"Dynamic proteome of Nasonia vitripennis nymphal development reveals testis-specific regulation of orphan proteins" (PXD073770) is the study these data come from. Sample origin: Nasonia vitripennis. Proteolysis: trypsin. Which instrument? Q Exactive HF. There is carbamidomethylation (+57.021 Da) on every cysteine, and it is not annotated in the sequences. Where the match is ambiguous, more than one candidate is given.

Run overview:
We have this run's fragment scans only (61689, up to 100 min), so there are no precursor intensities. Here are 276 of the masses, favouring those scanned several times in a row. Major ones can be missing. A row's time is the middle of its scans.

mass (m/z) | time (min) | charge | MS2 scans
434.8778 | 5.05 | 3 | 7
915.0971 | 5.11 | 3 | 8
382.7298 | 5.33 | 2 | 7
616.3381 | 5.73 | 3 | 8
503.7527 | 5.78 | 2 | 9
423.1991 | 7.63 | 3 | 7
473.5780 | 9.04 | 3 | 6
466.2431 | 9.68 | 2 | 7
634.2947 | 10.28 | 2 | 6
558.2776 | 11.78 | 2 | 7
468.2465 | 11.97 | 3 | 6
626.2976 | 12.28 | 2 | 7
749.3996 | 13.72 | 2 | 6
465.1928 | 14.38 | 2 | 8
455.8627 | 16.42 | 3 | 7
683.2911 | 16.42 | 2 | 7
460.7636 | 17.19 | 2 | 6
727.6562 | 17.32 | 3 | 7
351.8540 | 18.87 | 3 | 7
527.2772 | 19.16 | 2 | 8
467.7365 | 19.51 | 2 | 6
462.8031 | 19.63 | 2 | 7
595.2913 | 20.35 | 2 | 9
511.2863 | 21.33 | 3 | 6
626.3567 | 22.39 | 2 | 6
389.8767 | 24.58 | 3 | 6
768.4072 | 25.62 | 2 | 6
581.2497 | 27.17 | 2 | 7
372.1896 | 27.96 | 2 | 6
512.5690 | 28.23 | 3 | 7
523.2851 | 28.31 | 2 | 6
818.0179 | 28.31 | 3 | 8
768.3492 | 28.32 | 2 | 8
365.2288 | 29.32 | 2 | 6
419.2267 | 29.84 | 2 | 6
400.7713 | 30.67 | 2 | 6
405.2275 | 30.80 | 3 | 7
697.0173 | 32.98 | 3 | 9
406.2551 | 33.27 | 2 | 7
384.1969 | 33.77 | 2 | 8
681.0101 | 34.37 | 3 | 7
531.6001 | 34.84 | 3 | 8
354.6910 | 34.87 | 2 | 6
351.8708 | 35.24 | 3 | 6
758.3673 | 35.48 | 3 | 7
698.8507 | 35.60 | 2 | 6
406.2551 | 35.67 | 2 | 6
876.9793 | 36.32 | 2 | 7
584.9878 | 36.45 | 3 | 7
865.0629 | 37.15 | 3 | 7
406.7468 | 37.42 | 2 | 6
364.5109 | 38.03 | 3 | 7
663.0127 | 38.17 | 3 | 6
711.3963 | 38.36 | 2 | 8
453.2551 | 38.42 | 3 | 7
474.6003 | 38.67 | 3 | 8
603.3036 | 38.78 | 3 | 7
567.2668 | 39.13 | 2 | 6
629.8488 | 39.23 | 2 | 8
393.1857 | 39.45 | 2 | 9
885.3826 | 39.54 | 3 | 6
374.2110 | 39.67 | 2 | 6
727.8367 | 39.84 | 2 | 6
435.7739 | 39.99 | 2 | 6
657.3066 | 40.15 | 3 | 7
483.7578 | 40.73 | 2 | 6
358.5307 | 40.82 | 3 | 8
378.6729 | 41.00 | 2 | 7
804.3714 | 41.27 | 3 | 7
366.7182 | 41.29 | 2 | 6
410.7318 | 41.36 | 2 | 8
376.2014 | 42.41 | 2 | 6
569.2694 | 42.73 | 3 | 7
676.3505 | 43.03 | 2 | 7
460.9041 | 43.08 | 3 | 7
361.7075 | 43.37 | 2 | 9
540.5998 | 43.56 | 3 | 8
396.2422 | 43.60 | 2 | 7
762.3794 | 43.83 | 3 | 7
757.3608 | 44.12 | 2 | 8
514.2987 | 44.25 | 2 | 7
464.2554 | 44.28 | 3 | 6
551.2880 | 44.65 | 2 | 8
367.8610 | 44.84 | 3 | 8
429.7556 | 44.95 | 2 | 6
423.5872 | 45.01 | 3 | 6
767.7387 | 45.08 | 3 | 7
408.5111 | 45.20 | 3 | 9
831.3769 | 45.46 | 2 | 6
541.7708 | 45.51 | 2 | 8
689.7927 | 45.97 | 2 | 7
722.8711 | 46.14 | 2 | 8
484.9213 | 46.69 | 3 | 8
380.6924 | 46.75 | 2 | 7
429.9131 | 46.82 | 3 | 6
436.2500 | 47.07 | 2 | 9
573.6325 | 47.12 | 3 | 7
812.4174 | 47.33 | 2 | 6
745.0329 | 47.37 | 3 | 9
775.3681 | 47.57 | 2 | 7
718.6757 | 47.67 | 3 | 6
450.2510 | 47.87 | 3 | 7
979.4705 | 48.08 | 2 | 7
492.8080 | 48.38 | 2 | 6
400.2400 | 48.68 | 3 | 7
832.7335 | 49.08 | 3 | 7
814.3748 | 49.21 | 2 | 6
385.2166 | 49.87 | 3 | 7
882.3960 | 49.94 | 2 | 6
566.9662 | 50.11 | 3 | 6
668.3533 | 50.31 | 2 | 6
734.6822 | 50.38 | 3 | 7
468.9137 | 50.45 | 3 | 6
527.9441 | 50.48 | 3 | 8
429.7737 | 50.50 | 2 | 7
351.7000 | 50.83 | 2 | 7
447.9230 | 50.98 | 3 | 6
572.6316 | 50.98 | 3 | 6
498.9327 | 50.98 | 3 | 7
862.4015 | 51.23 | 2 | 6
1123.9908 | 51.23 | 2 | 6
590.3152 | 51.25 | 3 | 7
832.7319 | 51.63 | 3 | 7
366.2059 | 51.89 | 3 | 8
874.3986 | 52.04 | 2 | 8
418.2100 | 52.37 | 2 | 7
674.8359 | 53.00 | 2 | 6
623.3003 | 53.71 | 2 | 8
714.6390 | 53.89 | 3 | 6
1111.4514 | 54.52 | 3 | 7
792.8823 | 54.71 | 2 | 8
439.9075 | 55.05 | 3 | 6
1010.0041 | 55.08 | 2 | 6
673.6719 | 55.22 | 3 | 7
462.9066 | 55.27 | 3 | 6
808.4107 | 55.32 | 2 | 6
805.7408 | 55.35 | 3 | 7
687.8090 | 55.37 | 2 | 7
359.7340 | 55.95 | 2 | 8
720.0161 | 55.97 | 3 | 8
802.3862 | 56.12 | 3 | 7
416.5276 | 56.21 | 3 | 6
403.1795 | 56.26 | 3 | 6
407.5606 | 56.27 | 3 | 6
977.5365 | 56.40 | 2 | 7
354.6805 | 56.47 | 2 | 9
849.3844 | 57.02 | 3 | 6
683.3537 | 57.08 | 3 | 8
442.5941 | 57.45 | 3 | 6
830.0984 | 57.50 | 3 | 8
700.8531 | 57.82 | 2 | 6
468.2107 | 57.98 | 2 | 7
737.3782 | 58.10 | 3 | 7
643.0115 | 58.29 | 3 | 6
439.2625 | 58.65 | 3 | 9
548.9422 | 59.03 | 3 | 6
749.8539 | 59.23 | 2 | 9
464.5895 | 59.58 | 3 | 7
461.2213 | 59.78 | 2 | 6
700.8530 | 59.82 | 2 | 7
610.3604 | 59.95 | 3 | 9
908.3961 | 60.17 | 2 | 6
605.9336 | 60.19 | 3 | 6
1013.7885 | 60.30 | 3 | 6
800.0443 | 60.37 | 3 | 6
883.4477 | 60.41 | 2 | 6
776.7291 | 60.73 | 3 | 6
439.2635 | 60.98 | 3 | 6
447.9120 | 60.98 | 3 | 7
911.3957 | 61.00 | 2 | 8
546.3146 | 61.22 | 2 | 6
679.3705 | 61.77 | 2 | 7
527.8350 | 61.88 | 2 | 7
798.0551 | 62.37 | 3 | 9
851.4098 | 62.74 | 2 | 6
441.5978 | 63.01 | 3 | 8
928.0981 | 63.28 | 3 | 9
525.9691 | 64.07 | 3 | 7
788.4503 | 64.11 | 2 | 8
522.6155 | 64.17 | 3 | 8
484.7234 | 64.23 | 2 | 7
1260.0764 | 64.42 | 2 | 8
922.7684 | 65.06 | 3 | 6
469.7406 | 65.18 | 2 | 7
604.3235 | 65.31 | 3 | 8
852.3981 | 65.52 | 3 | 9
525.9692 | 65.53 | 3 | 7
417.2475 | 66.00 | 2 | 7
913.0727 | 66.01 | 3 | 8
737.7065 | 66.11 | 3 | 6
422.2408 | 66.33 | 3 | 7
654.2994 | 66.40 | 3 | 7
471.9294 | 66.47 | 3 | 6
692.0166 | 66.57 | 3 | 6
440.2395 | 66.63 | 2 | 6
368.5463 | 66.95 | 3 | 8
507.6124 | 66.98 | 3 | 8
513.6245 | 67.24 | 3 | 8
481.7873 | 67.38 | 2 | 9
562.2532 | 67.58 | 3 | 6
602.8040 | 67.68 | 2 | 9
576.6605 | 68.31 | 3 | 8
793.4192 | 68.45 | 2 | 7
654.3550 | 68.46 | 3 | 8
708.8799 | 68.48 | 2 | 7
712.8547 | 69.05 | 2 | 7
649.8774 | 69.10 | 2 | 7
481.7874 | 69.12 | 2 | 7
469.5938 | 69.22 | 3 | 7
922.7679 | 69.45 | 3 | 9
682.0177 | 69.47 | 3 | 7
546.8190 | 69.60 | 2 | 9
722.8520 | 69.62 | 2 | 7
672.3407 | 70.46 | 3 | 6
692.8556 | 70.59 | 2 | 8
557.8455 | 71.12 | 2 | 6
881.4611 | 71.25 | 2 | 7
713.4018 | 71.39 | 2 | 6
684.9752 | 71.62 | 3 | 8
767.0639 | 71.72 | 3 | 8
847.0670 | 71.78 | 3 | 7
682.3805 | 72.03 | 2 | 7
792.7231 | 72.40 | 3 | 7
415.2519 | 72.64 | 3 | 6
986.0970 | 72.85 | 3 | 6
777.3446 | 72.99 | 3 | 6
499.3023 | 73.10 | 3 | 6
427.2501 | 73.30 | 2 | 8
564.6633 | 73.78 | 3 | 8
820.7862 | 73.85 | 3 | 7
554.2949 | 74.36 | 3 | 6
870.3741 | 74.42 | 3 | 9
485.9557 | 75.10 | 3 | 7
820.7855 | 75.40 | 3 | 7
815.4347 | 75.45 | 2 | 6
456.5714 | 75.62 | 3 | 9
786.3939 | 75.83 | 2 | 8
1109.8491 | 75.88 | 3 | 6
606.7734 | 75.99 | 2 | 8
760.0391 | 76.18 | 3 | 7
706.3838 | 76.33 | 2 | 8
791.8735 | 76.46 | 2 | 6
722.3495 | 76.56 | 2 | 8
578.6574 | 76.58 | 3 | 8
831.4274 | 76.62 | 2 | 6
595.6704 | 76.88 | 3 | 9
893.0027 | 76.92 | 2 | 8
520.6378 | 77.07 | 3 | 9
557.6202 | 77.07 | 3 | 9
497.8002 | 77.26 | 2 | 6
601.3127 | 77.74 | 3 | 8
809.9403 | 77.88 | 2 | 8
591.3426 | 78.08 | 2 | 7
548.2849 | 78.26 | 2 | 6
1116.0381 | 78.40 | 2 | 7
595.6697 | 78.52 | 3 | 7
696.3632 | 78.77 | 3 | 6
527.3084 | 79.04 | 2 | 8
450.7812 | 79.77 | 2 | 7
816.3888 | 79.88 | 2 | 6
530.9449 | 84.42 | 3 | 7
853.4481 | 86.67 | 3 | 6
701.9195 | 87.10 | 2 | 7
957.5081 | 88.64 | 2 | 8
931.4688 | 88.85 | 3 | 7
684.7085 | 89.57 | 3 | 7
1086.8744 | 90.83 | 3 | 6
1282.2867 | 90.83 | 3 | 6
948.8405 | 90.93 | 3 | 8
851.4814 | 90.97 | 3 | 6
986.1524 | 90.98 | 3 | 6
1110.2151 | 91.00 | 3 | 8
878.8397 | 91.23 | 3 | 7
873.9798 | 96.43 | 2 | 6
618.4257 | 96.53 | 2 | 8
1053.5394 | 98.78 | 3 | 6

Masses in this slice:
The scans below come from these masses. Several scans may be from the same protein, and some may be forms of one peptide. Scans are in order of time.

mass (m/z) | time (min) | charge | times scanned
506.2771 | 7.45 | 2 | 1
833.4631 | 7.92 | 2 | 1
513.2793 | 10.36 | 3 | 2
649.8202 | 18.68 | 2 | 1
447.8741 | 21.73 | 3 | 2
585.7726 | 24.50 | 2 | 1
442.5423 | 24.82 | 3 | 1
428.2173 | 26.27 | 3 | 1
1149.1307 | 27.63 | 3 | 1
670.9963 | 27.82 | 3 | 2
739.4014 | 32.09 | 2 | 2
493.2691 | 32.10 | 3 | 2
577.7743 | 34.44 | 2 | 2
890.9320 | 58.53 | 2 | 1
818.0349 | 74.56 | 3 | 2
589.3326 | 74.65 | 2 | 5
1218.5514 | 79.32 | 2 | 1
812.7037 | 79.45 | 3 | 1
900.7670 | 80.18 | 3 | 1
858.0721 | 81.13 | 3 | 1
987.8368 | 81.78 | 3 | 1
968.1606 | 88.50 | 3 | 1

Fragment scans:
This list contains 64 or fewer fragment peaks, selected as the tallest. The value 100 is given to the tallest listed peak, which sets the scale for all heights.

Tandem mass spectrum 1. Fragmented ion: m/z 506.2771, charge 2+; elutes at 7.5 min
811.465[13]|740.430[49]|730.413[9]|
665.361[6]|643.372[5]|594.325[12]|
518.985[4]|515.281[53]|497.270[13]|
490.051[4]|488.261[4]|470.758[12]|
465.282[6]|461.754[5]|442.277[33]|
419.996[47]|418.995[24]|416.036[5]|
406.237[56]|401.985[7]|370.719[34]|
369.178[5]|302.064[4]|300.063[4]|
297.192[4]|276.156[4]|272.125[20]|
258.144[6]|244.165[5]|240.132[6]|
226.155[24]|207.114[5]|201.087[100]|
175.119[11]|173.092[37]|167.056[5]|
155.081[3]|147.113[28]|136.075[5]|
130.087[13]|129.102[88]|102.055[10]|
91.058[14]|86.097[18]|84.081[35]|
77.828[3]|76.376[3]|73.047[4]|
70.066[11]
Fragment assignments: y1 at 147.113; y2 at 276.156; y5 at 515.281; y5(2+) at 258.144; y6 at 643.372; y7 at 740.430; y7(2+) at 370.719; y8 at 811.465; y8(2+) at 406.237; y9(2+) at 470.758; b2 at 201.087; b3 at 272.125; b4 at 369.178; b5 at 497.270; b6 at 594.325; b7 at 665.361; y1-H2O at 129.102; y1-NH3 at 130.087; y9-H2O(2+) at 461.754; b5-H2O(2+) at 240.132; a2 at 173.092; int. PK at 226.155; int. APK at 297.192; int. PKPAA at 465.282; immonium P at 70.066; immonium K-NH3 at 84.081; immonium E at 102.055
Match: AEAPKPAAEK (99%)
Protein: 26S proteasome non-ATPase regulatory subunit 2 (100121377, A0A7M7GEY0)

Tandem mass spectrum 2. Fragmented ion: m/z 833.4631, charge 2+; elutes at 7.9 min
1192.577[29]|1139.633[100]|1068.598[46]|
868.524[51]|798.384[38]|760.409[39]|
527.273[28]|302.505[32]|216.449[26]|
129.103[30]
Fragment assignments: y8 at 868.524; y10 at 1068.598; y11 at 1139.633; b5 at 527.273; b8 at 798.384; b15(2+) at 760.409; y1-H2O at 129.103
Match: PEATKAEAPKPAAEKK (90%)
Protein: 26S proteasome non-ATPase regulatory subunit 2 (100121377, A0A7M7GEY0)

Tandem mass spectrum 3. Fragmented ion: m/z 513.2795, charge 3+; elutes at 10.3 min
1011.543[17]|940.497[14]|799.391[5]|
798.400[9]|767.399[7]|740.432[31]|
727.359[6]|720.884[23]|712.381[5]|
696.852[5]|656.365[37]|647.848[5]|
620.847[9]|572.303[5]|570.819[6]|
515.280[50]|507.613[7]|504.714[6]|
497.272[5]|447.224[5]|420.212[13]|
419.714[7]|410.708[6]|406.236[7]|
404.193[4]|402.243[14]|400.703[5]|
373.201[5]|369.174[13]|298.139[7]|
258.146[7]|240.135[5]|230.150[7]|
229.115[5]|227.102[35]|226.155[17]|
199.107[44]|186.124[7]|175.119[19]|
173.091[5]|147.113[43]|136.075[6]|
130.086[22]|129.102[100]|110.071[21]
Relative to scan 2, the neutral mass is about 128.09 Da lighter. Shared peaks include scan 2's b8. Moved by the same mass: that scan's y8 to 740.432 (y7 here), y11 to 1011.543 (y10 here).
Fragment assignments: y1 at 147.113; y5 at 515.280; y5(2+) at 258.146; y7 at 740.432; y8(2+) at 406.236; y10 at 1011.543; y12(2+) at 620.847; y13(2+) at 656.365; y14(2+) at 720.884; b2 at 227.102; b3 at 298.139; b7 at 727.359; b8 at 798.400; y1-H2O at 129.102; y1-NH3 at 130.086; y5-H2O at 497.272; y13-NH3(2+) at 647.848; a2 at 199.107; int. AT at 173.091; int. PK at 226.155; int. TK at 230.150; int. PAA at 240.135; int. AEAP at 369.174
Match: PEATKAEAPKPAAEK (99%)
Protein: 26S proteasome non-ATPase regulatory subunit 2 (100121377, A0A7M7GEY0)

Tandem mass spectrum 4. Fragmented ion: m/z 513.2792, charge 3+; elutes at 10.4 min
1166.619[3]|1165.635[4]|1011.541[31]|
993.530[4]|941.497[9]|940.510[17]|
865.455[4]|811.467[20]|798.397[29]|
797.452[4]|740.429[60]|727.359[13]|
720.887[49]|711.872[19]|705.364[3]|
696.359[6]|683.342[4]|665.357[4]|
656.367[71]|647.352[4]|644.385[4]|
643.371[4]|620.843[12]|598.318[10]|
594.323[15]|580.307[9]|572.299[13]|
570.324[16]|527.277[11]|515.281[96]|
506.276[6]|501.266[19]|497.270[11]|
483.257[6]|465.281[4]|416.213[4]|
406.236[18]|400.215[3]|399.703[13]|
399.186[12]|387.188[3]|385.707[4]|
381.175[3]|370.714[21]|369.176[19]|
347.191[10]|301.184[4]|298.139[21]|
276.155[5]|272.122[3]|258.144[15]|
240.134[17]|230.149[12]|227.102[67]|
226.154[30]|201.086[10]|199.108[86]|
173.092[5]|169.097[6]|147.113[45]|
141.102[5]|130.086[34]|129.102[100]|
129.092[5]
Same precursor as scan 3 and at about the same time. The peaks in common include scan 3's y5, y5(2+), y7, y8(2+), y10, y12(2+), y13(2+) and y14(2+).
Fragment assignments: y1 at 147.113; y2 at 276.155; y3 at 347.191; y5 at 515.281; y5(2+) at 258.144; y6 at 643.371; y7 at 740.429; y7(2+) at 370.714; y8 at 811.467; y8(2+) at 406.236; y9 at 940.510; y10 at 1011.541; y10(2+) at 506.276; y11(2+) at 570.324; y12(2+) at 620.843; y13(2+) at 656.367; y14(2+) at 720.887; b2 at 227.102; b3 at 298.139; b4 at 399.186; b5 at 527.277; b6 at 598.318; b7 at 727.359; b8 at 798.397; b8(2+) at 399.703; b14(2+) at 696.359; y1-H2O at 129.102; y1-NH3 at 130.086; y4-H2O at 400.215; y5-H2O at 497.270; y10-H2O at 993.530; b4-H2O at 381.175; b6-H2O at 580.307; a2 at 199.108; int. AP-CO at 141.102; int. AP at 169.097; int. AT at 173.092; int. EA at 201.086; int. PK at 226.154; int. TK at 230.149; int. PAA at 240.134; int. AEA at 272.122; int. ATK at 301.184; int. AEAP at 369.176; int. PKPAA at 465.281; int. PKPAAE at 594.323
Match: PEATKAEAPKPAAEK (99%)
Protein: 26S proteasome non-ATPase regulatory subunit 2 (100121377, A0A7M7GEY0)

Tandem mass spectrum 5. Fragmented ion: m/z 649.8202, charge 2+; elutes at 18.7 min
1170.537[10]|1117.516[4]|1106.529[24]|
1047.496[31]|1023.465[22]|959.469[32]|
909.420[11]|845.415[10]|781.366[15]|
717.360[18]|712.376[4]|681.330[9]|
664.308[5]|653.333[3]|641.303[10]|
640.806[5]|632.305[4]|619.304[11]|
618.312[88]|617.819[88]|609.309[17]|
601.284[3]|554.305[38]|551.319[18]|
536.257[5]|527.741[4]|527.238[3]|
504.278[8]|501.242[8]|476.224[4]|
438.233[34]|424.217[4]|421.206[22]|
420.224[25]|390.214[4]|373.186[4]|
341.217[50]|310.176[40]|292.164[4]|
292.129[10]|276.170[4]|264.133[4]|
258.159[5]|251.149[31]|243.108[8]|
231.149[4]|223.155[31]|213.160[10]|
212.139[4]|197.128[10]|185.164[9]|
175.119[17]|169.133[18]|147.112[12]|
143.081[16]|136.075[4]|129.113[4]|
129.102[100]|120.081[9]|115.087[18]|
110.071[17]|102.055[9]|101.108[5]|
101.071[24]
Fragment assignments: y1 at 175.119; y6 at 781.366; y7 at 909.420; y8 at 1023.465; y9 at 1170.537; b2 at 276.170; b3 at 390.214; b5 at 681.330; y5-CH4SO at 554.305; b2-H2O at 258.159; b3-NH3 at 373.186; b4-NH3 at 501.242; b5-NH3 at 664.308; b8-H2O at 959.469; a1 at 101.108; precursor-CH4SO(2+) at 617.819; precursor-NH3(2+) at 641.303; immonium Q at 101.071; immonium F at 120.081; immonium R at 129.113; immonium Y at 136.075
Match: KFNQYPQAM[Oxidation]R (99%)
Protein: 26S proteasome non-ATPase regulatory subunit 2 (100121377, A0A7M7GEY0)

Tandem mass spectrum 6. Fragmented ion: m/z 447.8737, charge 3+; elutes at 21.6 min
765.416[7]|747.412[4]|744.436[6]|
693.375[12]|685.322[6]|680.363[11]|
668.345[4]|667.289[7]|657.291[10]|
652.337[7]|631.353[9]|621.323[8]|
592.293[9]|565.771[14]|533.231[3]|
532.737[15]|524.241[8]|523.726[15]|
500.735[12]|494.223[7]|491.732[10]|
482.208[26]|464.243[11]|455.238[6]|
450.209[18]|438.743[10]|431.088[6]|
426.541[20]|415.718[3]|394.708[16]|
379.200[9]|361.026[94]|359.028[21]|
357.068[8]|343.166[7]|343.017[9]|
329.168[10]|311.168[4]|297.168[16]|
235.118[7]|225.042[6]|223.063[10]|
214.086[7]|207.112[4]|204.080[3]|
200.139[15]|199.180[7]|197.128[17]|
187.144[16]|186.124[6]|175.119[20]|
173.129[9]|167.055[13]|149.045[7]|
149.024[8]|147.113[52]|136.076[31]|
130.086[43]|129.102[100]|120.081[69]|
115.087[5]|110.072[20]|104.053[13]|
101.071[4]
Fragment assignments: y1 at 147.113; y3 at 379.200; y4 at 494.223; y5 at 657.291; b5 at 685.322; b5(2+) at 343.166; b7(2+) at 482.208; b8(2+) at 532.737; y1-H2O at 129.102; y1-NH3 at 130.086; b5-CH4SO at 621.323; b8-H2O(2+) at 523.726; precursor-CH4SO(3+) at 426.541; immonium M at 104.053; immonium H at 110.072; immonium F at 120.081; immonium Y at 136.076
Match: FM[Oxidation]RPHYDTMK (99%)
Protein: 26S proteasome non-ATPase regulatory subunit 2 (100121377, A0A7M7GEY0)

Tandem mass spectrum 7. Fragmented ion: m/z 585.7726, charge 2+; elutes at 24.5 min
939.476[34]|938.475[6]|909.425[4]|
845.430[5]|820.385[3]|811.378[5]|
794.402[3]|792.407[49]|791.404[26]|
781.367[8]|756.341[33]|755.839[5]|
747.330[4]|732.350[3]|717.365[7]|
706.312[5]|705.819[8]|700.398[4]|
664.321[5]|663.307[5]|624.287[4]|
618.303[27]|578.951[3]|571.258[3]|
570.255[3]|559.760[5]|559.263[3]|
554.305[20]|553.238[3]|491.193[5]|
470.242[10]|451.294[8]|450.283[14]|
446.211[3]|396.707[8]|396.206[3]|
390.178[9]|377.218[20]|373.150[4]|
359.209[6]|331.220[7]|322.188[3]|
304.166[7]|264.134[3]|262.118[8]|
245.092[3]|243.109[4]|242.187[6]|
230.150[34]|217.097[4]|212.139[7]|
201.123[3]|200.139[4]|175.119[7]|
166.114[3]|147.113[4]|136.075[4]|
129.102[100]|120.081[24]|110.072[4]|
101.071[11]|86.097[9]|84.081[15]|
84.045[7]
Relative to scan 5, this peptide measures about 128.10 Da lighter. The peaks in common include that scan's y1, y6 and y7. Moved by the same mass: that scan's b3 to 262.118 (b2 here), b5 to 553.238 (b4 here).
Fragment assignments: y1 at 175.119; y5 at 618.303; y6 at 781.367; y7 at 909.425; b2 at 262.118; b3 at 390.178; b4 at 553.238; y5-CH4SO at 554.305; y6-CH4SO at 717.365; y7-CH4SO at 845.430; b2-NH3 at 245.092; b3-NH3 at 373.150; immonium Q-NH3 at 84.045; immonium Q at 101.071; immonium F at 120.081; immonium Y at 136.075
Match: FNQYPQAM[Oxidation]R (99%)
Protein: 26S proteasome non-ATPase regulatory subunit 2 (100121377, A0A7M7GEY0)
Probably mixed in: TKFPEDFRK/2 at m/z 584.31, with y1 at 147.113; b2 at 230.150; b3 at 377.218; y3 at 450.283; y6 at 791.404; y7 at 938.475

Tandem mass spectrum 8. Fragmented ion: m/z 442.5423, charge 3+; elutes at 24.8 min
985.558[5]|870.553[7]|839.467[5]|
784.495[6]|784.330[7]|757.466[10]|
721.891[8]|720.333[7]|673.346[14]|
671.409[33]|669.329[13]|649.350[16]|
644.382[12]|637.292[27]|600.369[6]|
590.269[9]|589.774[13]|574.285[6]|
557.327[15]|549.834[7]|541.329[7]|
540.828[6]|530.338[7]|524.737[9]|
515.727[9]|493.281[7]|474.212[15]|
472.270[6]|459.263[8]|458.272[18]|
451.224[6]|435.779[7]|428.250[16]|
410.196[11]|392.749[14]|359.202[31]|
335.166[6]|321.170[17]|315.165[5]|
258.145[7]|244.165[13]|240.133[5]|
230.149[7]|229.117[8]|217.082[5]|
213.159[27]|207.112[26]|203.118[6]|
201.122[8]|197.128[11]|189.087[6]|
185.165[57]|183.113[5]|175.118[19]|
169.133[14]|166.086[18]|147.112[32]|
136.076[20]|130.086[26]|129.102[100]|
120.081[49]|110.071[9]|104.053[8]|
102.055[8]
Compared with scan 6, the neutral mass is about 15.99 Da lighter. The peaks in common include that scan's y1. Shifted by that mass, divided by the ion's charge: that scan's b5 to 669.329, b5(2+) to 335.166, b7(2+) to 474.212, b8(2+) to 524.737.
Fragment assignments: y1 at 147.112; y9(2+) at 589.774; b5 at 669.329; b5(2+) at 335.166; b7(2+) at 474.212; b8(2+) at 524.737; y1-H2O at 129.102; y1-NH3 at 130.086; b8-H2O(2+) at 515.727; immonium M at 104.053; immonium H at 110.071; immonium F at 120.081; immonium Y at 136.076
Match: FMRPHYDTMK (99%)
Protein: 26S proteasome non-ATPase regulatory subunit 2 (100121377, A0A7M7GEY0)
Probably mixed in: TKEVLLNNIKR/3 at m/z 443.27, with y1 at 175.118; b2 at 230.149; y4 at 530.338; y5 at 644.382; y6 at 757.466; y7 at 870.553

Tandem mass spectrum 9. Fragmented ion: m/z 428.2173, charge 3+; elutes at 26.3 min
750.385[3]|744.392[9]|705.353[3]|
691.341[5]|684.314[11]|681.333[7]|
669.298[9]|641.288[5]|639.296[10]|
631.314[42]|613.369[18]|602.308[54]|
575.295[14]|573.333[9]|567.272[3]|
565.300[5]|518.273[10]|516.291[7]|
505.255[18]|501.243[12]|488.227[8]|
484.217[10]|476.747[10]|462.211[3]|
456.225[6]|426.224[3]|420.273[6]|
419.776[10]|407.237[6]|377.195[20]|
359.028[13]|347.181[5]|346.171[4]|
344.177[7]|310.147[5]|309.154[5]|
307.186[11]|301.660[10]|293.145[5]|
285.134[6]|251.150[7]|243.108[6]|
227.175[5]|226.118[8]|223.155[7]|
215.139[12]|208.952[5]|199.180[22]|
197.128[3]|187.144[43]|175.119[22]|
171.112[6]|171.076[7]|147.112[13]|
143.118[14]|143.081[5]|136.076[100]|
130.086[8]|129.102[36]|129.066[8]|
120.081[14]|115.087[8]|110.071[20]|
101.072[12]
Fragment assignments: y1 at 175.119; y3 at 377.195; y4 at 505.255; y5 at 602.308; y5(2+) at 301.660; b4 at 518.273; b5 at 681.333; y4-NH3 at 488.227; y5-NH3(2+) at 293.145; b4-NH3 at 501.243; immonium Q at 101.072; immonium F at 120.081; immonium Y at 136.076
Match: KFNQYPQAMR (99%)
Protein: 26S proteasome non-ATPase regulatory subunit 2 (100121377, A0A7M7GEY0)

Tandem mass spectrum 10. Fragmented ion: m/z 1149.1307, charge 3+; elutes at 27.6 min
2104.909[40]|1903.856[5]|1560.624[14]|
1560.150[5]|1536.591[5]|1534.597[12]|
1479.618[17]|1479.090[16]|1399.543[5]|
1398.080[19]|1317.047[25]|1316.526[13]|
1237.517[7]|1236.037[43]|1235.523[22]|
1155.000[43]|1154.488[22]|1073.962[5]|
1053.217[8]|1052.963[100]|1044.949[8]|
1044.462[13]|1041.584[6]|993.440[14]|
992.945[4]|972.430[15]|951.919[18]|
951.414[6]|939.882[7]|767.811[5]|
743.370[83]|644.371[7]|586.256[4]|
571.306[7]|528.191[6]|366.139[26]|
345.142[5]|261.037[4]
Fragment assignments: none
Match: no peptide assigned

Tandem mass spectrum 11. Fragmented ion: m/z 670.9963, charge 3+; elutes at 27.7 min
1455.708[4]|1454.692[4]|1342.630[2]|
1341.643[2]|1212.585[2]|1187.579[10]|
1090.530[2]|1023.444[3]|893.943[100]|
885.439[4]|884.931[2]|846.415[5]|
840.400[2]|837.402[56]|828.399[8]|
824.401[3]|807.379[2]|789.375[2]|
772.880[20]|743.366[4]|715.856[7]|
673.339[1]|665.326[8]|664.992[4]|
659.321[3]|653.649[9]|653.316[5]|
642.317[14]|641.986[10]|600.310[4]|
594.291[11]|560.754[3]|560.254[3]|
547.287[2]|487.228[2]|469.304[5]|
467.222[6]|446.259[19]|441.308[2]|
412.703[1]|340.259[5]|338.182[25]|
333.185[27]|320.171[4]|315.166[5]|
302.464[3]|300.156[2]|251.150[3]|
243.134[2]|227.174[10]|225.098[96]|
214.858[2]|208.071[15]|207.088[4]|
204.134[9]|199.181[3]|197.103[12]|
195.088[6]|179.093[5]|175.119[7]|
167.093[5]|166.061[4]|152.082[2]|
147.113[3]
Fragment assignments: y1 at 175.119; y3 at 333.185; y5 at 547.287; y8 at 789.375; y9 at 846.415; y11 at 1090.530; y12 at 1187.579; y12(2+) at 594.291; y14(2+) at 715.856; y15(2+) at 772.880; y16(2+) at 837.402; y17(2+) at 893.943; y18(3+) at 641.986; b2 at 225.098; b3 at 338.182; b4 at 467.222; b7 at 824.401; b7(2+) at 412.703; y9-H2O at 828.399; y17-H2O(2+) at 884.931; y17-NH3(2+) at 885.439; b2-H2O at 207.088; b3-H2O at 320.171; b7-NH3 at 807.379; a2 at 197.103; precursor-H2O(3+) at 664.992; precursor-NH3(3+) at 665.326; int. LE at 243.134; int. HL at 251.150; int. ENSR at 487.228; y18(3+) iso1 at 642.317
Match: SHLENSRPPFGGGQVDSAR (99%)
Protein: 26S proteasome non-ATPase regulatory subunit 2 (100121377, A0A7M7GEY0)

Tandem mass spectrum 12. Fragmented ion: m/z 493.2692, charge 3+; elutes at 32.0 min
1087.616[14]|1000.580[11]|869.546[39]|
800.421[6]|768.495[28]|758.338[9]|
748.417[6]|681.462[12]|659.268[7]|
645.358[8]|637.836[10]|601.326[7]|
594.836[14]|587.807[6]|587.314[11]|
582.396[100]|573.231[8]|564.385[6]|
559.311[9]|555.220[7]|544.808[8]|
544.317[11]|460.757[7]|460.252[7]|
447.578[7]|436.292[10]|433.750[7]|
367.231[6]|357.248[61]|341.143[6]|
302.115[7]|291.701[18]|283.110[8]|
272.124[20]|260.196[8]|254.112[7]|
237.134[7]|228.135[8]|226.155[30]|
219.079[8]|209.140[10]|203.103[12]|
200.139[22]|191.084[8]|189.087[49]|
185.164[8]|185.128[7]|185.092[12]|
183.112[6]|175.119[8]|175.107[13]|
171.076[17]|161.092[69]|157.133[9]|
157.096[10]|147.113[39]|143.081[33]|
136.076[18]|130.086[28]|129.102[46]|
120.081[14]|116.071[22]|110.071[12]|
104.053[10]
Fragment assignments: y1 at 147.113; y2 at 260.196; y3 at 357.248; y5 at 582.396; y5(2+) at 291.701; y6 at 681.462; y7 at 768.495; y8 at 869.546; y9 at 1000.580; y10 at 1087.616; y11(2+) at 594.836; y12(2+) at 645.358; b2 at 189.087; y1-H2O at 129.102; y1-NH3 at 130.086; b2-H2O at 171.076; b3-H2O at 272.124; a2 at 161.092; int. TT-CO at 175.107; int. TT-H2O at 185.092; int. SM-CO at 191.084; int. TT at 203.103; int. SM at 219.079; int. PK at 226.155; int. PKPL at 436.292; immonium M at 104.053
Match: TSTTSMTSVPKPLK (99%)
Protein: 26S proteasome non-ATPase regulatory subunit 2 (100121377, A0A7M7GEY0)

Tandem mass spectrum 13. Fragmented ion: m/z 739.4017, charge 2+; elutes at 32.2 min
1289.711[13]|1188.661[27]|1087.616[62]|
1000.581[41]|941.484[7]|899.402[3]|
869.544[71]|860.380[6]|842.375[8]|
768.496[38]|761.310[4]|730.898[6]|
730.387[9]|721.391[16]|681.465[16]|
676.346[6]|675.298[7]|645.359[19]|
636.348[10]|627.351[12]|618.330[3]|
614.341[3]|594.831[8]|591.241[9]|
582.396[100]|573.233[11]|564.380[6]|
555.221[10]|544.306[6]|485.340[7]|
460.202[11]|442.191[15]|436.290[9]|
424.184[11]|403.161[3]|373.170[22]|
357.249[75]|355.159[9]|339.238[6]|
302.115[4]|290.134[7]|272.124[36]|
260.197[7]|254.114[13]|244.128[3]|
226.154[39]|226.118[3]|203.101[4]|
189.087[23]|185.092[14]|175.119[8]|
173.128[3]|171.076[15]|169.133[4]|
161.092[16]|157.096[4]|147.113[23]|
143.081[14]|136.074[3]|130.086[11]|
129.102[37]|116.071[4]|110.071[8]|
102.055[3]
The same neutral mass as scan 12, at another charge and at about the same time. Recurring here: that scan's y5, y6, y7, y8, y9, y10, y11(2+) and y12(2+).
Fragment assignments: y1 at 147.113; y2 at 260.197; y3 at 357.249; y4 at 485.340; y5 at 582.396; y6 at 681.465; y7 at 768.496; y8 at 869.544; y9 at 1000.581; y10 at 1087.616; y10(2+) at 544.306; y11 at 1188.661; y11(2+) at 594.831; y12 at 1289.711; y12(2+) at 645.359; b2 at 189.087; b3 at 290.134; y1-H2O at 129.102; y1-NH3 at 130.086; y3-H2O at 339.238; y12-H2O(2+) at 636.348; b2-H2O at 171.076; b3-H2O at 272.124; b4-H2O at 373.170; b5-H2O at 460.202; b6-H2O at 591.241; a2 at 161.092; precursor-H2O(2+) at 730.387; int. TT-H2O at 185.092; int. TT at 203.101; int. PK at 226.154; int. PKPL at 436.290
Match: TSTTSMTSVPKPLK (99%)
Protein: 26S proteasome non-ATPase regulatory subunit 2 (100121377, A0A7M7GEY0)

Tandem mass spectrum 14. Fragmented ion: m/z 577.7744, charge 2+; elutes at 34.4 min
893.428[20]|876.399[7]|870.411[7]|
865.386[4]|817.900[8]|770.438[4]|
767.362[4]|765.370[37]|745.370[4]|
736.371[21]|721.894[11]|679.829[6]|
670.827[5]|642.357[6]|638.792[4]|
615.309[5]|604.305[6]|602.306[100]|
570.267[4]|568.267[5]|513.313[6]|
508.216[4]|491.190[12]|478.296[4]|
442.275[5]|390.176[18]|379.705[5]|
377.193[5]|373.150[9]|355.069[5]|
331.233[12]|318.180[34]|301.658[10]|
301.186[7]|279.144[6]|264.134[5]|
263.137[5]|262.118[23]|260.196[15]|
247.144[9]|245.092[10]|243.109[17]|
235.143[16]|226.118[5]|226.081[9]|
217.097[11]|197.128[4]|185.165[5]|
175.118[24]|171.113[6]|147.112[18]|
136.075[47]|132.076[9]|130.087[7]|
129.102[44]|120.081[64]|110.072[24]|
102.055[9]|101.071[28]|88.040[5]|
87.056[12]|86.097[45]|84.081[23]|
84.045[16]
Compared with scan 7, the neutral mass is about 16.00 Da lighter. Shared peaks include that scan's b2, b3 and y1. Shifted by that mass: that scan's y5 to 602.306, y6 to 765.370, y7 to 893.428.
Fragment assignments: y1 at 175.118; y3 at 377.193; y5 at 602.306; y5(2+) at 301.658; y6 at 765.370; y7 at 893.428; b2 at 262.118; b3 at 390.176; y7-NH3 at 876.399; b2-NH3 at 245.092; b3-NH3 at 373.150; int. PQ at 226.118; int. NQ at 243.109; immonium Q-NH3 at 84.045; immonium N at 87.056; immonium Q at 101.071; immonium F at 120.081; immonium Y at 136.075
Match: FNQYPQAMR (99%)
Protein: 26S proteasome non-ATPase regulatory subunit 2 (100121377, A0A7M7GEY0)

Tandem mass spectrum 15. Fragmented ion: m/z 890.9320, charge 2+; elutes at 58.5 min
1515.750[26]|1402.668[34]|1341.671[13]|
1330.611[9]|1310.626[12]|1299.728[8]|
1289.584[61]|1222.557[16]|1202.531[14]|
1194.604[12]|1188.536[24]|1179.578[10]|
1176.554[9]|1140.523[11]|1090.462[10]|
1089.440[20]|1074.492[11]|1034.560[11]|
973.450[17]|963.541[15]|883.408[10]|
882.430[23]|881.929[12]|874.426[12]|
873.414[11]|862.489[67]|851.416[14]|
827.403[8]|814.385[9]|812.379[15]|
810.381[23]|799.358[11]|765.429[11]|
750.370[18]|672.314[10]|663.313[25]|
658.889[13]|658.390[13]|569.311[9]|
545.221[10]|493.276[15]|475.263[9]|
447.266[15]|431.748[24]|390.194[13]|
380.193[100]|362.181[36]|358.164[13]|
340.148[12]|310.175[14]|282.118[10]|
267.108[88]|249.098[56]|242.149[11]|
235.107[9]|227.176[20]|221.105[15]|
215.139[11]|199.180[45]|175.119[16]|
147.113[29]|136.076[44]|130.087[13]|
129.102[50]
Fragment assignments: y1 at 147.113; y2 at 310.175; y6 at 750.370; y7 at 851.416; y10 at 1179.578; y11 at 1310.626; b3 at 358.164; y1-H2O at 129.102; y1-NH3 at 130.087; b3-H2O at 340.148; a2 at 215.139; precursor-H2O(2+) at 881.929; precursor-NH3(2+) at 882.430; immonium Y at 136.076
Match: ELDIMEAKTPEDVYK (90%)
Protein: 26S proteasome non-ATPase regulatory subunit 2 (100121377, A0A7M7GEY0)

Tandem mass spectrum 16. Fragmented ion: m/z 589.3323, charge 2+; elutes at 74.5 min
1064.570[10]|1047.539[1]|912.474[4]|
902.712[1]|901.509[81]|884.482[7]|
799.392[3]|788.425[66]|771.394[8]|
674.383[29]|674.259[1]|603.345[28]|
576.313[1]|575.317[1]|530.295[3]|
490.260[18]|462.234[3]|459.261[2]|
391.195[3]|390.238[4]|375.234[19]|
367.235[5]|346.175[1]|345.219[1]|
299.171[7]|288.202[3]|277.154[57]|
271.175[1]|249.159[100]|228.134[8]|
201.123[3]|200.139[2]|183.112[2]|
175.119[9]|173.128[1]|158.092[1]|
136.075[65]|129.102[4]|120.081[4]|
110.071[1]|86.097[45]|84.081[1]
Fragment assignments: y1 at 175.119; y2 at 288.202; y3 at 375.234; y4 at 490.260; y5 at 603.345; y6 at 674.383; y7 at 788.425; y8 at 901.509; y9 at 1064.570; b2 at 277.154; b3 at 390.238; b5 at 575.317; y1-NH3 at 158.092; y2-NH3 at 271.175; y7-NH3 at 771.394; y8-NH3 at 884.482; y9-NH3 at 1047.539; a2 at 249.159; int. SL-CO at 173.128; int. SL-H2O at 183.112; int. LN-CO at 200.139; int. SL at 201.123; int. LN at 228.134; int. LNA at 299.171; int. YLN at 391.195; int. YLNA at 462.234; immonium L/I at 86.097; immonium Y at 136.075
Match: LYLNALDSLR (99%)
Protein: 26S proteasome non-ATPase regulatory subunit 2 (100121377, A0A7M7GEY0)

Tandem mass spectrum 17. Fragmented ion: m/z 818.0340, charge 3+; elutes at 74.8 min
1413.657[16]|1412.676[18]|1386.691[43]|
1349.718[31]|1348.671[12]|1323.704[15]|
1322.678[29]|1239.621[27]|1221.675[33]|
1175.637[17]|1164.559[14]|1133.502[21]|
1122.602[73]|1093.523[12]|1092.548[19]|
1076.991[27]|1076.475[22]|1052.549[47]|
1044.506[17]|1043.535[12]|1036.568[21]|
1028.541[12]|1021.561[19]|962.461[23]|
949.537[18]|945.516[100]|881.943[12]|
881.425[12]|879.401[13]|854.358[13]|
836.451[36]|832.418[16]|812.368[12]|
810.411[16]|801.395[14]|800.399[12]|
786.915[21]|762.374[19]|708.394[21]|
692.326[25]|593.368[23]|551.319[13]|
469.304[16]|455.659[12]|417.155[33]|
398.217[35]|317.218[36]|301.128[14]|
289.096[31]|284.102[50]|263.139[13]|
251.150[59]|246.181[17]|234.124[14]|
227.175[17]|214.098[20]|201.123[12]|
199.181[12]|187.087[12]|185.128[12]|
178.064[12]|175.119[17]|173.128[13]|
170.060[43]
Fragment assignments: y2 at 246.181; y3 at 317.218; y5 at 593.368; y6 at 708.394; y7 at 836.451; y8 at 949.537; y9 at 1036.568; y12 at 1412.676; y18(2+) at 1076.475; y19(2+) at 1133.502; b2 at 301.128; y12-CH4SO at 1348.671; b2-NH3 at 284.102; b7-NH3(2+) at 455.659; precursor-NH3(3+) at 812.368
Match: WNCDDVHINDM[Oxidation]SLQDYIAVK (99%)
Protein: Small ribosomal subunit protein uS7 domain-containing protein (100114592, A0A7M7Q4S7)

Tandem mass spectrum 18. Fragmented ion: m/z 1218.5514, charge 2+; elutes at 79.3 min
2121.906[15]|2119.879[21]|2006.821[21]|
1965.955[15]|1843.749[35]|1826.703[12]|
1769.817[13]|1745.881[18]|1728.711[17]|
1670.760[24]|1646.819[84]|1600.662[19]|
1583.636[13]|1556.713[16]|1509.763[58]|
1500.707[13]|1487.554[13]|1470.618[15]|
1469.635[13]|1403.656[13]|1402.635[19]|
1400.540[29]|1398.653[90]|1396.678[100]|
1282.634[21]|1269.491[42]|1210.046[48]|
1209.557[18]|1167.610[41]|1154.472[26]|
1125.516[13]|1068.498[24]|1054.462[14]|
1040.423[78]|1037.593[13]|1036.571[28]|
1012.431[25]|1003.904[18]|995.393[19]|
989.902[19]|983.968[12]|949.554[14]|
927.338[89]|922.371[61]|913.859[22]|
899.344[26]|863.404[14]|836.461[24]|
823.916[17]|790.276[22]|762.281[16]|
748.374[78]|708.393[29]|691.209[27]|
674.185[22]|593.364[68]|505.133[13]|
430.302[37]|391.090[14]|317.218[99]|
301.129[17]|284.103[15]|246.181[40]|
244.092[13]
Compared with scan 17, the neutral mass is about 15.99 Da lighter. The peaks in common include scan 17's b2, y2, y3, y5, y6, y7 and y9. Moved by the same mass, divided by the ion's charge: scan 17's y12 to 1396.678, y18(2+) to 1068.498, y19(2+) to 1125.516.
Fragment assignments: y2 at 246.181; y3 at 317.218; y4 at 430.302; y5 at 593.364; y6 at 708.393; y7 at 836.461; y9 at 1036.571; y10 at 1167.610; y11 at 1282.634; y12 at 1396.678; y13 at 1509.763; y14 at 1646.819; y14(2+) at 823.916; y15 at 1745.881; y18(2+) at 1068.498; y19(2+) at 1125.516; b2 at 301.129; b5 at 691.209; b6 at 790.276; b7 at 927.338; b8 at 1040.423; b9 at 1154.472; b10 at 1269.491; b11 at 1400.540; b12 at 1487.554; b13 at 1600.662; b14 at 1728.711; b15 at 1843.749; b15(2+) at 922.371; b16 at 2006.821; b16(2+) at 1003.904; b17 at 2119.879; b2-NH3 at 284.103; b5-NH3 at 674.185; b13-NH3 at 1583.636; b15-NH3 at 1826.703; b15-NH3(2+) at 913.859; b16-NH3(2+) at 995.393; a7 at 899.344; a8 at 1012.431; precursor-H2O(2+) at 1209.557; precursor-NH3(2+) at 1210.046; int. QD at 244.092; int. CDD at 391.090; int. NCDD at 505.133
Match: WNCDDVHINDMSLQDYIAVK (99%)
Protein: Small ribosomal subunit protein uS7 domain-containing protein (100114592, A0A7M7Q4S7)

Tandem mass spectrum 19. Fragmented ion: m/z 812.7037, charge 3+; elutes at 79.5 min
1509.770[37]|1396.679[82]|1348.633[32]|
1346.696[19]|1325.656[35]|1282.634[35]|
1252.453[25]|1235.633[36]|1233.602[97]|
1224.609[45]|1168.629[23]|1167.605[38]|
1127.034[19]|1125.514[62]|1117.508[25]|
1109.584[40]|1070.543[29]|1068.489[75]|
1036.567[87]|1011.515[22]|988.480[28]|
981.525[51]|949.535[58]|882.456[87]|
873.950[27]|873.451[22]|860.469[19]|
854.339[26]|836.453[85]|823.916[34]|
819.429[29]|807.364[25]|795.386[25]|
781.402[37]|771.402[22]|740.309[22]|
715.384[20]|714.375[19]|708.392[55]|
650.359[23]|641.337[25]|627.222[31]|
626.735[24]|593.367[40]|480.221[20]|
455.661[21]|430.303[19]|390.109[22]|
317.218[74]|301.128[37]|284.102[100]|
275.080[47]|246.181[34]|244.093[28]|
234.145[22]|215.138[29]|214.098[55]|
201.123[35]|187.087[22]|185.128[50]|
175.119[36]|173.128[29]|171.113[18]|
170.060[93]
The same neutral mass as scan 18, in a different charge state and at about the same time. Shared peaks include that scan's y9, y10, y11, y12, y13, y14(2+), y18(2+) and y19(2+).
Fragment assignments: y2 at 246.181; y3 at 317.218; y4 at 430.303; y5 at 593.367; y6 at 708.392; y7 at 836.453; y8 at 949.535; y9 at 1036.567; y10 at 1167.605; y11 at 1282.634; y12 at 1396.679; y13 at 1509.770; y14(2+) at 823.916; y15(2+) at 873.451; y17(2+) at 988.480; y18(2+) at 1068.489; y19(2+) at 1125.514; b2 at 301.128; y7-NH3 at 819.429; b2-NH3 at 284.102; b7-NH3(2+) at 455.661; b10-NH3(2+) at 626.735; int. AV at 171.113; int. SL-CO at 173.128; int. IA at 185.128; int. SL at 201.123; int. QD at 244.093; int. NC at 275.080; int. NCD at 390.109; int. HIND at 480.221; y15(2+) iso1 at 873.950
Match: WNCDDVHINDMSLQDYIAVK (99%)
Protein: Small ribosomal subunit protein uS7 domain-containing protein (100114592, A0A7M7Q4S7)

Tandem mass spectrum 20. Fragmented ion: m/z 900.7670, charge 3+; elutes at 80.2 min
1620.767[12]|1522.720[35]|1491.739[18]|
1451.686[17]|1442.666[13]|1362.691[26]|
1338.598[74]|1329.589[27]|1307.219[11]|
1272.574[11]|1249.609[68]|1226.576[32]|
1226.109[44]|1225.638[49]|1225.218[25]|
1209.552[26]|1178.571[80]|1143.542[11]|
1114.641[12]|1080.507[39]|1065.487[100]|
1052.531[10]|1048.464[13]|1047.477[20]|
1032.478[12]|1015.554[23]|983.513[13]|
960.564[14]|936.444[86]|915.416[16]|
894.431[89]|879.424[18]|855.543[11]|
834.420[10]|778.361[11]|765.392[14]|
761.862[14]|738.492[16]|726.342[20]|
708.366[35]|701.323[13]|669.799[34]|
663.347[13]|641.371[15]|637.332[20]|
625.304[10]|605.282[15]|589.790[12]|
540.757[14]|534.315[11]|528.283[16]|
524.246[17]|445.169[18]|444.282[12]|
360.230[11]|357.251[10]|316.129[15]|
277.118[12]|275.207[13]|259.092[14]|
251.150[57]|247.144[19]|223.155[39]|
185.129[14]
Fragment assignments: y2 at 275.207; y5 at 663.347; y7 at 879.424; y8 at 936.444; y9 at 1065.487; y10 at 1178.571; y10(2+) at 589.790; y11 at 1249.609; y11(2+) at 625.304; y12 at 1362.691; y13 at 1491.739; y14 at 1620.767; y18(2+) at 1032.478; b2 at 251.150; b5 at 524.246; b6 at 637.332; b7 at 708.366; b8 at 765.392; b9 at 894.431; b10 at 1080.507; b10(2+) at 540.757; b11 at 1209.552; b11(2+) at 605.282; b12 at 1338.598; b12(2+) at 669.799; b13 at 1451.686; b13(2+) at 726.342; b14 at 1522.720; b14(2+) at 761.862; y9-H2O at 1047.477; y9-NH3 at 1048.464; a2 at 223.155; int. LA at 185.129; int. EE at 259.092; int. EW at 316.129; int. EWE at 445.169
Match: HLSGELAGEWEELAIEGSEEMQKK (99%)
Protein: 26S proteasome non-ATPase regulatory subunit 2 (100121377, A0A7M7GEY0)

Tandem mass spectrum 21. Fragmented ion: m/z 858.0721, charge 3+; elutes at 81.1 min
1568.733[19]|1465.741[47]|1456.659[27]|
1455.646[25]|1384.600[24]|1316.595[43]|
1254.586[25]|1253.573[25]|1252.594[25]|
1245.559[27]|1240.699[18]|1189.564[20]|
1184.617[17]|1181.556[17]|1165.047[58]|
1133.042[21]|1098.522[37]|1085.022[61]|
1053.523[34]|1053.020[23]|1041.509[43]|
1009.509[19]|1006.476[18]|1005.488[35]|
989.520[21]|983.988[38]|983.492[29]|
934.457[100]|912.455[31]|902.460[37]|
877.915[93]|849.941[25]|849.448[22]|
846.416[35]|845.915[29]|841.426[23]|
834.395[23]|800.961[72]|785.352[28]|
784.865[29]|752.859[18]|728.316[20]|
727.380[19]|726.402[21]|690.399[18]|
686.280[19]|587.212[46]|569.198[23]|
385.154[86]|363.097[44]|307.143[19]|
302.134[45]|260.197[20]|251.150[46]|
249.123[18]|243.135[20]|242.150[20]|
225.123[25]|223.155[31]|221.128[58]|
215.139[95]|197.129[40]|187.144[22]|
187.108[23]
Fragment assignments: y2 at 260.197; y8 at 1005.488; y10 at 1253.573; y11 at 1384.600; y12 at 1455.646; y12(2+) at 728.316; y13 at 1568.733; y13(2+) at 784.865; y14(2+) at 834.395; y15(2+) at 877.915; y16(2+) at 934.457; y17(2+) at 983.988; y18(2+) at 1041.509; y19(2+) at 1085.022; y20(2+) at 1165.047; b2 at 243.135; y10-CH4SO at 1189.564; y15-CH4SO(2+) at 845.915; y16-CH4SO(2+) at 902.460; y18-CH4SO(2+) at 1009.509; y19-CH4SO(2+) at 1053.020; y20-CH4SO(2+) at 1133.042; b2-H2O at 225.123; b3-H2O at 385.154; b5-H2O at 587.212; b6-H2O at 686.280; a2 at 215.139; int. SV at 187.108; int. SDV at 302.134; int. CSD at 363.097; y15-CH4SO(2+) iso1 at 846.416; y19-CH4SO(2+) iso1 at 1053.523; y10 iso1 at 1254.586; y12 iso1 at 1456.659
Match: ELCSDVISVLAMTM[Oxidation]GENRECLK with an M+1 precursor (90%); alternatively ELCSDVISVLAM[Oxidation]TMGENRECLK with an M+1 precursor (5%)
Protein: 26S proteasome non-ATPase regulatory subunit 2 (100121377, A0A7M7GEY0)

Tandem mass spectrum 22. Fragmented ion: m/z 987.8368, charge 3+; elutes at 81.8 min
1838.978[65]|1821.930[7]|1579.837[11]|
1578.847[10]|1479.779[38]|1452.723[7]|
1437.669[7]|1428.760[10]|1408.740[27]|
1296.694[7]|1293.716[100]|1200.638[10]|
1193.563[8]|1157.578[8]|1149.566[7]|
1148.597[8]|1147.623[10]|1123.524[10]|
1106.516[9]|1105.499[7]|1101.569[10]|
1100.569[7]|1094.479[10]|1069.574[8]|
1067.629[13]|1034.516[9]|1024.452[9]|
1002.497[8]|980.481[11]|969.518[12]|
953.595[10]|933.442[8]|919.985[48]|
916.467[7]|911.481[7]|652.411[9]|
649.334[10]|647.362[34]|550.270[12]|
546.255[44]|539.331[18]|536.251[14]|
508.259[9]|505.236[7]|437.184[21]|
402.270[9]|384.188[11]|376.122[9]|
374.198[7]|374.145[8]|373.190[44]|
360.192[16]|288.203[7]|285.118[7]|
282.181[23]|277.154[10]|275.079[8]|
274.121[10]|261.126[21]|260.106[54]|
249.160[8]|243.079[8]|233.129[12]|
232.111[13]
Fragment assignments: y4 at 402.270; y5 at 539.331; y6 at 652.411; y10 at 1067.629; y12 at 1293.716; y12(2+) at 647.362; y13 at 1408.740; y14 at 1479.779; y15 at 1578.847; y17 at 1838.978; y17(2+) at 919.985; y18(2+) at 969.518; b2 at 260.106; b3 at 373.190; b4 at 536.251; b5 at 649.334; b8 at 1024.452; b9 at 1123.524; y17-NH3 at 1821.930; y17-NH3(2+) at 911.481; a2 at 232.111; a4 at 508.259; int. PY-CO at 233.129; int. LY-CO at 249.160; int. PY at 261.126; int. CL at 274.121; int. NC at 275.079; int. LY at 277.154; int. VPY at 360.192; int. CLY at 437.184; int. PYVAD at 546.255; int. CLYL at 550.270; y15 iso1 at 1579.837
Match: VCLYLTNCVPYVADPENSTLLHAALK (99%)
Protein: 26S proteasome non-ATPase regulatory subunit 2 (100121377, A0A7M7GEY0)

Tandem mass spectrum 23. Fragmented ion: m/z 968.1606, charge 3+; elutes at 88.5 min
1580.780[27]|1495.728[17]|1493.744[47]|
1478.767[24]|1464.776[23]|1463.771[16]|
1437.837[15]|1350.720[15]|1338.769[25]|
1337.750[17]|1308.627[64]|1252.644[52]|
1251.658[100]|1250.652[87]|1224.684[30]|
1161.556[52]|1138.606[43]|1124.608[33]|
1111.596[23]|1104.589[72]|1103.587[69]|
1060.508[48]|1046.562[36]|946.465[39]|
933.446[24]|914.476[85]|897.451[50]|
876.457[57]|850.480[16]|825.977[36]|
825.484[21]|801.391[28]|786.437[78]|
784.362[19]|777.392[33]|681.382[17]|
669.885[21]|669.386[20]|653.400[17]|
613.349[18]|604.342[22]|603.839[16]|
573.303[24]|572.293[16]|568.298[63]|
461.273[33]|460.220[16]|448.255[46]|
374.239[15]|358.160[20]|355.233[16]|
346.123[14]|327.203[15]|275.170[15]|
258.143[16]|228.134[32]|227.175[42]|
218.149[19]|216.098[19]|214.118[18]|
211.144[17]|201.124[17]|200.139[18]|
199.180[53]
Fragment assignments: y2 at 275.170; y3 at 374.239; y4 at 461.273; y7 at 786.437; y8 at 946.465; y9 at 1060.508; y10 at 1161.556; y11 at 1308.627; b4 at 460.220; b5 at 573.303; b7 at 801.391; b8 at 914.476; b10 at 1124.608; y2-NH3 at 258.143; b7-NH3 at 784.362; b8-CH4SO at 850.480; b8-NH3 at 897.451; b13-H2O at 1463.771; int. IED at 358.160; int. PLIED at 568.298; int. PLIEDI at 681.382; b13-H2O iso1 at 1464.776
Match: LAM[Oxidation]QLNNLPLIEDIFTNCPDLSVQK (99%)
Protein: 26S proteasome non-ATPase regulatory subunit 2 (100121377, A0A7M7GEY0)
Probably mixed in: ILTEDPKVQSILVNVFGGIVNCATIAK/3 at m/z 967.21, with y2 at 218.149; b2 at 227.175; b5 at 572.293; y7 at 777.392; y8 at 876.457; y10 at 1046.562; y11 at 1103.587; b10 at 1111.596; b11 at 1224.684; y12 at 1250.652

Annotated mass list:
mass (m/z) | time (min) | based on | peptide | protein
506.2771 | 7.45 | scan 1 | AEAPKPAAEK | 26S proteasome non-ATPase regulatory subunit 2 (A0A7M7GEY0)
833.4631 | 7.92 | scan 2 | PEATKAEAPKPAAEKK | 26S proteasome non-ATPase regulatory subunit 2 (A0A7M7GEY0)
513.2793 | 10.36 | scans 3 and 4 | PEATKAEAPKPAAEK | 26S proteasome non-ATPase regulatory subunit 2 (A0A7M7GEY0)
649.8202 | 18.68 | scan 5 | KFNQYPQAM[Oxidation]R | 26S proteasome non-ATPase regulatory subunit 2 (A0A7M7GEY0)
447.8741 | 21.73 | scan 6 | FM[Oxidation]RPHYDTMK | 26S proteasome non-ATPase regulatory subunit 2 (A0A7M7GEY0)
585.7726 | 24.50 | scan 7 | FNQYPQAM[Oxidation]R | 26S proteasome non-ATPase regulatory subunit 2 (A0A7M7GEY0)
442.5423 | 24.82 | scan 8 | FMRPHYDTMK | 26S proteasome non-ATPase regulatory subunit 2 (A0A7M7GEY0)
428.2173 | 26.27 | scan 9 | KFNQYPQAMR | 26S proteasome non-ATPase regulatory subunit 2 (A0A7M7GEY0)
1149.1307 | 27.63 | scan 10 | no label | -
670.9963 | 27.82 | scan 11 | SHLENSRPPFGGGQVDSAR | 26S proteasome non-ATPase regulatory subunit 2 (A0A7M7GEY0)
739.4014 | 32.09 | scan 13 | TSTTSMTSVPKPLK | 26S proteasome non-ATPase regulatory subunit 2 (A0A7M7GEY0)
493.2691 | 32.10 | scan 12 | TSTTSMTSVPKPLK | 26S proteasome non-ATPase regulatory subunit 2 (A0A7M7GEY0)
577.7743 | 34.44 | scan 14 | FNQYPQAMR | 26S proteasome non-ATPase regulatory subunit 2 (A0A7M7GEY0)
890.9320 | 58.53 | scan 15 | ELDIMEAKTPEDVYK | 26S proteasome non-ATPase regulatory subunit 2 (A0A7M7GEY0)
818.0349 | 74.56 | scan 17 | WNCDDVHINDM[Oxidation]SLQDYIAVK | Small ribosomal subunit protein uS7 domain-containing protein (A0A7M7Q4S7)
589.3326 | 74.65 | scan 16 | LYLNALDSLR | 26S proteasome non-ATPase regulatory subunit 2 (A0A7M7GEY0)
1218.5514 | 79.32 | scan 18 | WNCDDVHINDMSLQDYIAVK | Small ribosomal subunit protein uS7 domain-containing protein (A0A7M7Q4S7)
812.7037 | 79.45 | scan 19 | WNCDDVHINDMSLQDYIAVK | Small ribosomal subunit protein uS7 domain-containing protein (A0A7M7Q4S7)
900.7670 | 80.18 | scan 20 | HLSGELAGEWEELAIEGSEEMQKK | 26S proteasome non-ATPase regulatory subunit 2 (A0A7M7GEY0)
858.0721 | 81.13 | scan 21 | ELCSDVISVLAMTM[Oxidation]GENRECLK with an M+1 precursor (site uncertain) | 26S proteasome non-ATPase regulatory subunit 2 (A0A7M7GEY0)
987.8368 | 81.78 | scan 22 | VCLYLTNCVPYVADPENSTLLHAALK | 26S proteasome non-ATPase regulatory subunit 2 (A0A7M7GEY0)
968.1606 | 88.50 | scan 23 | LAM[Oxidation]QLNNLPLIEDIFTNCPDLSVQK | 26S proteasome non-ATPase regulatory subunit 2 (A0A7M7GEY0)

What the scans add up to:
- Scans 1, 2, 3, 4, 5, 6, 7, 8, 9, 11, 12, 13, 14, 15, 16, 20, 21, 22 and 23: 14 peptides of 26S proteasome non-ATPase regulatory subunit 2 (100121377, A0A7M7GEY0). These scans cover residues 2-17, 52-61, 66-89, 102-123, 143-166, 212-237, 241-275 and 319-352 of its 893 residues.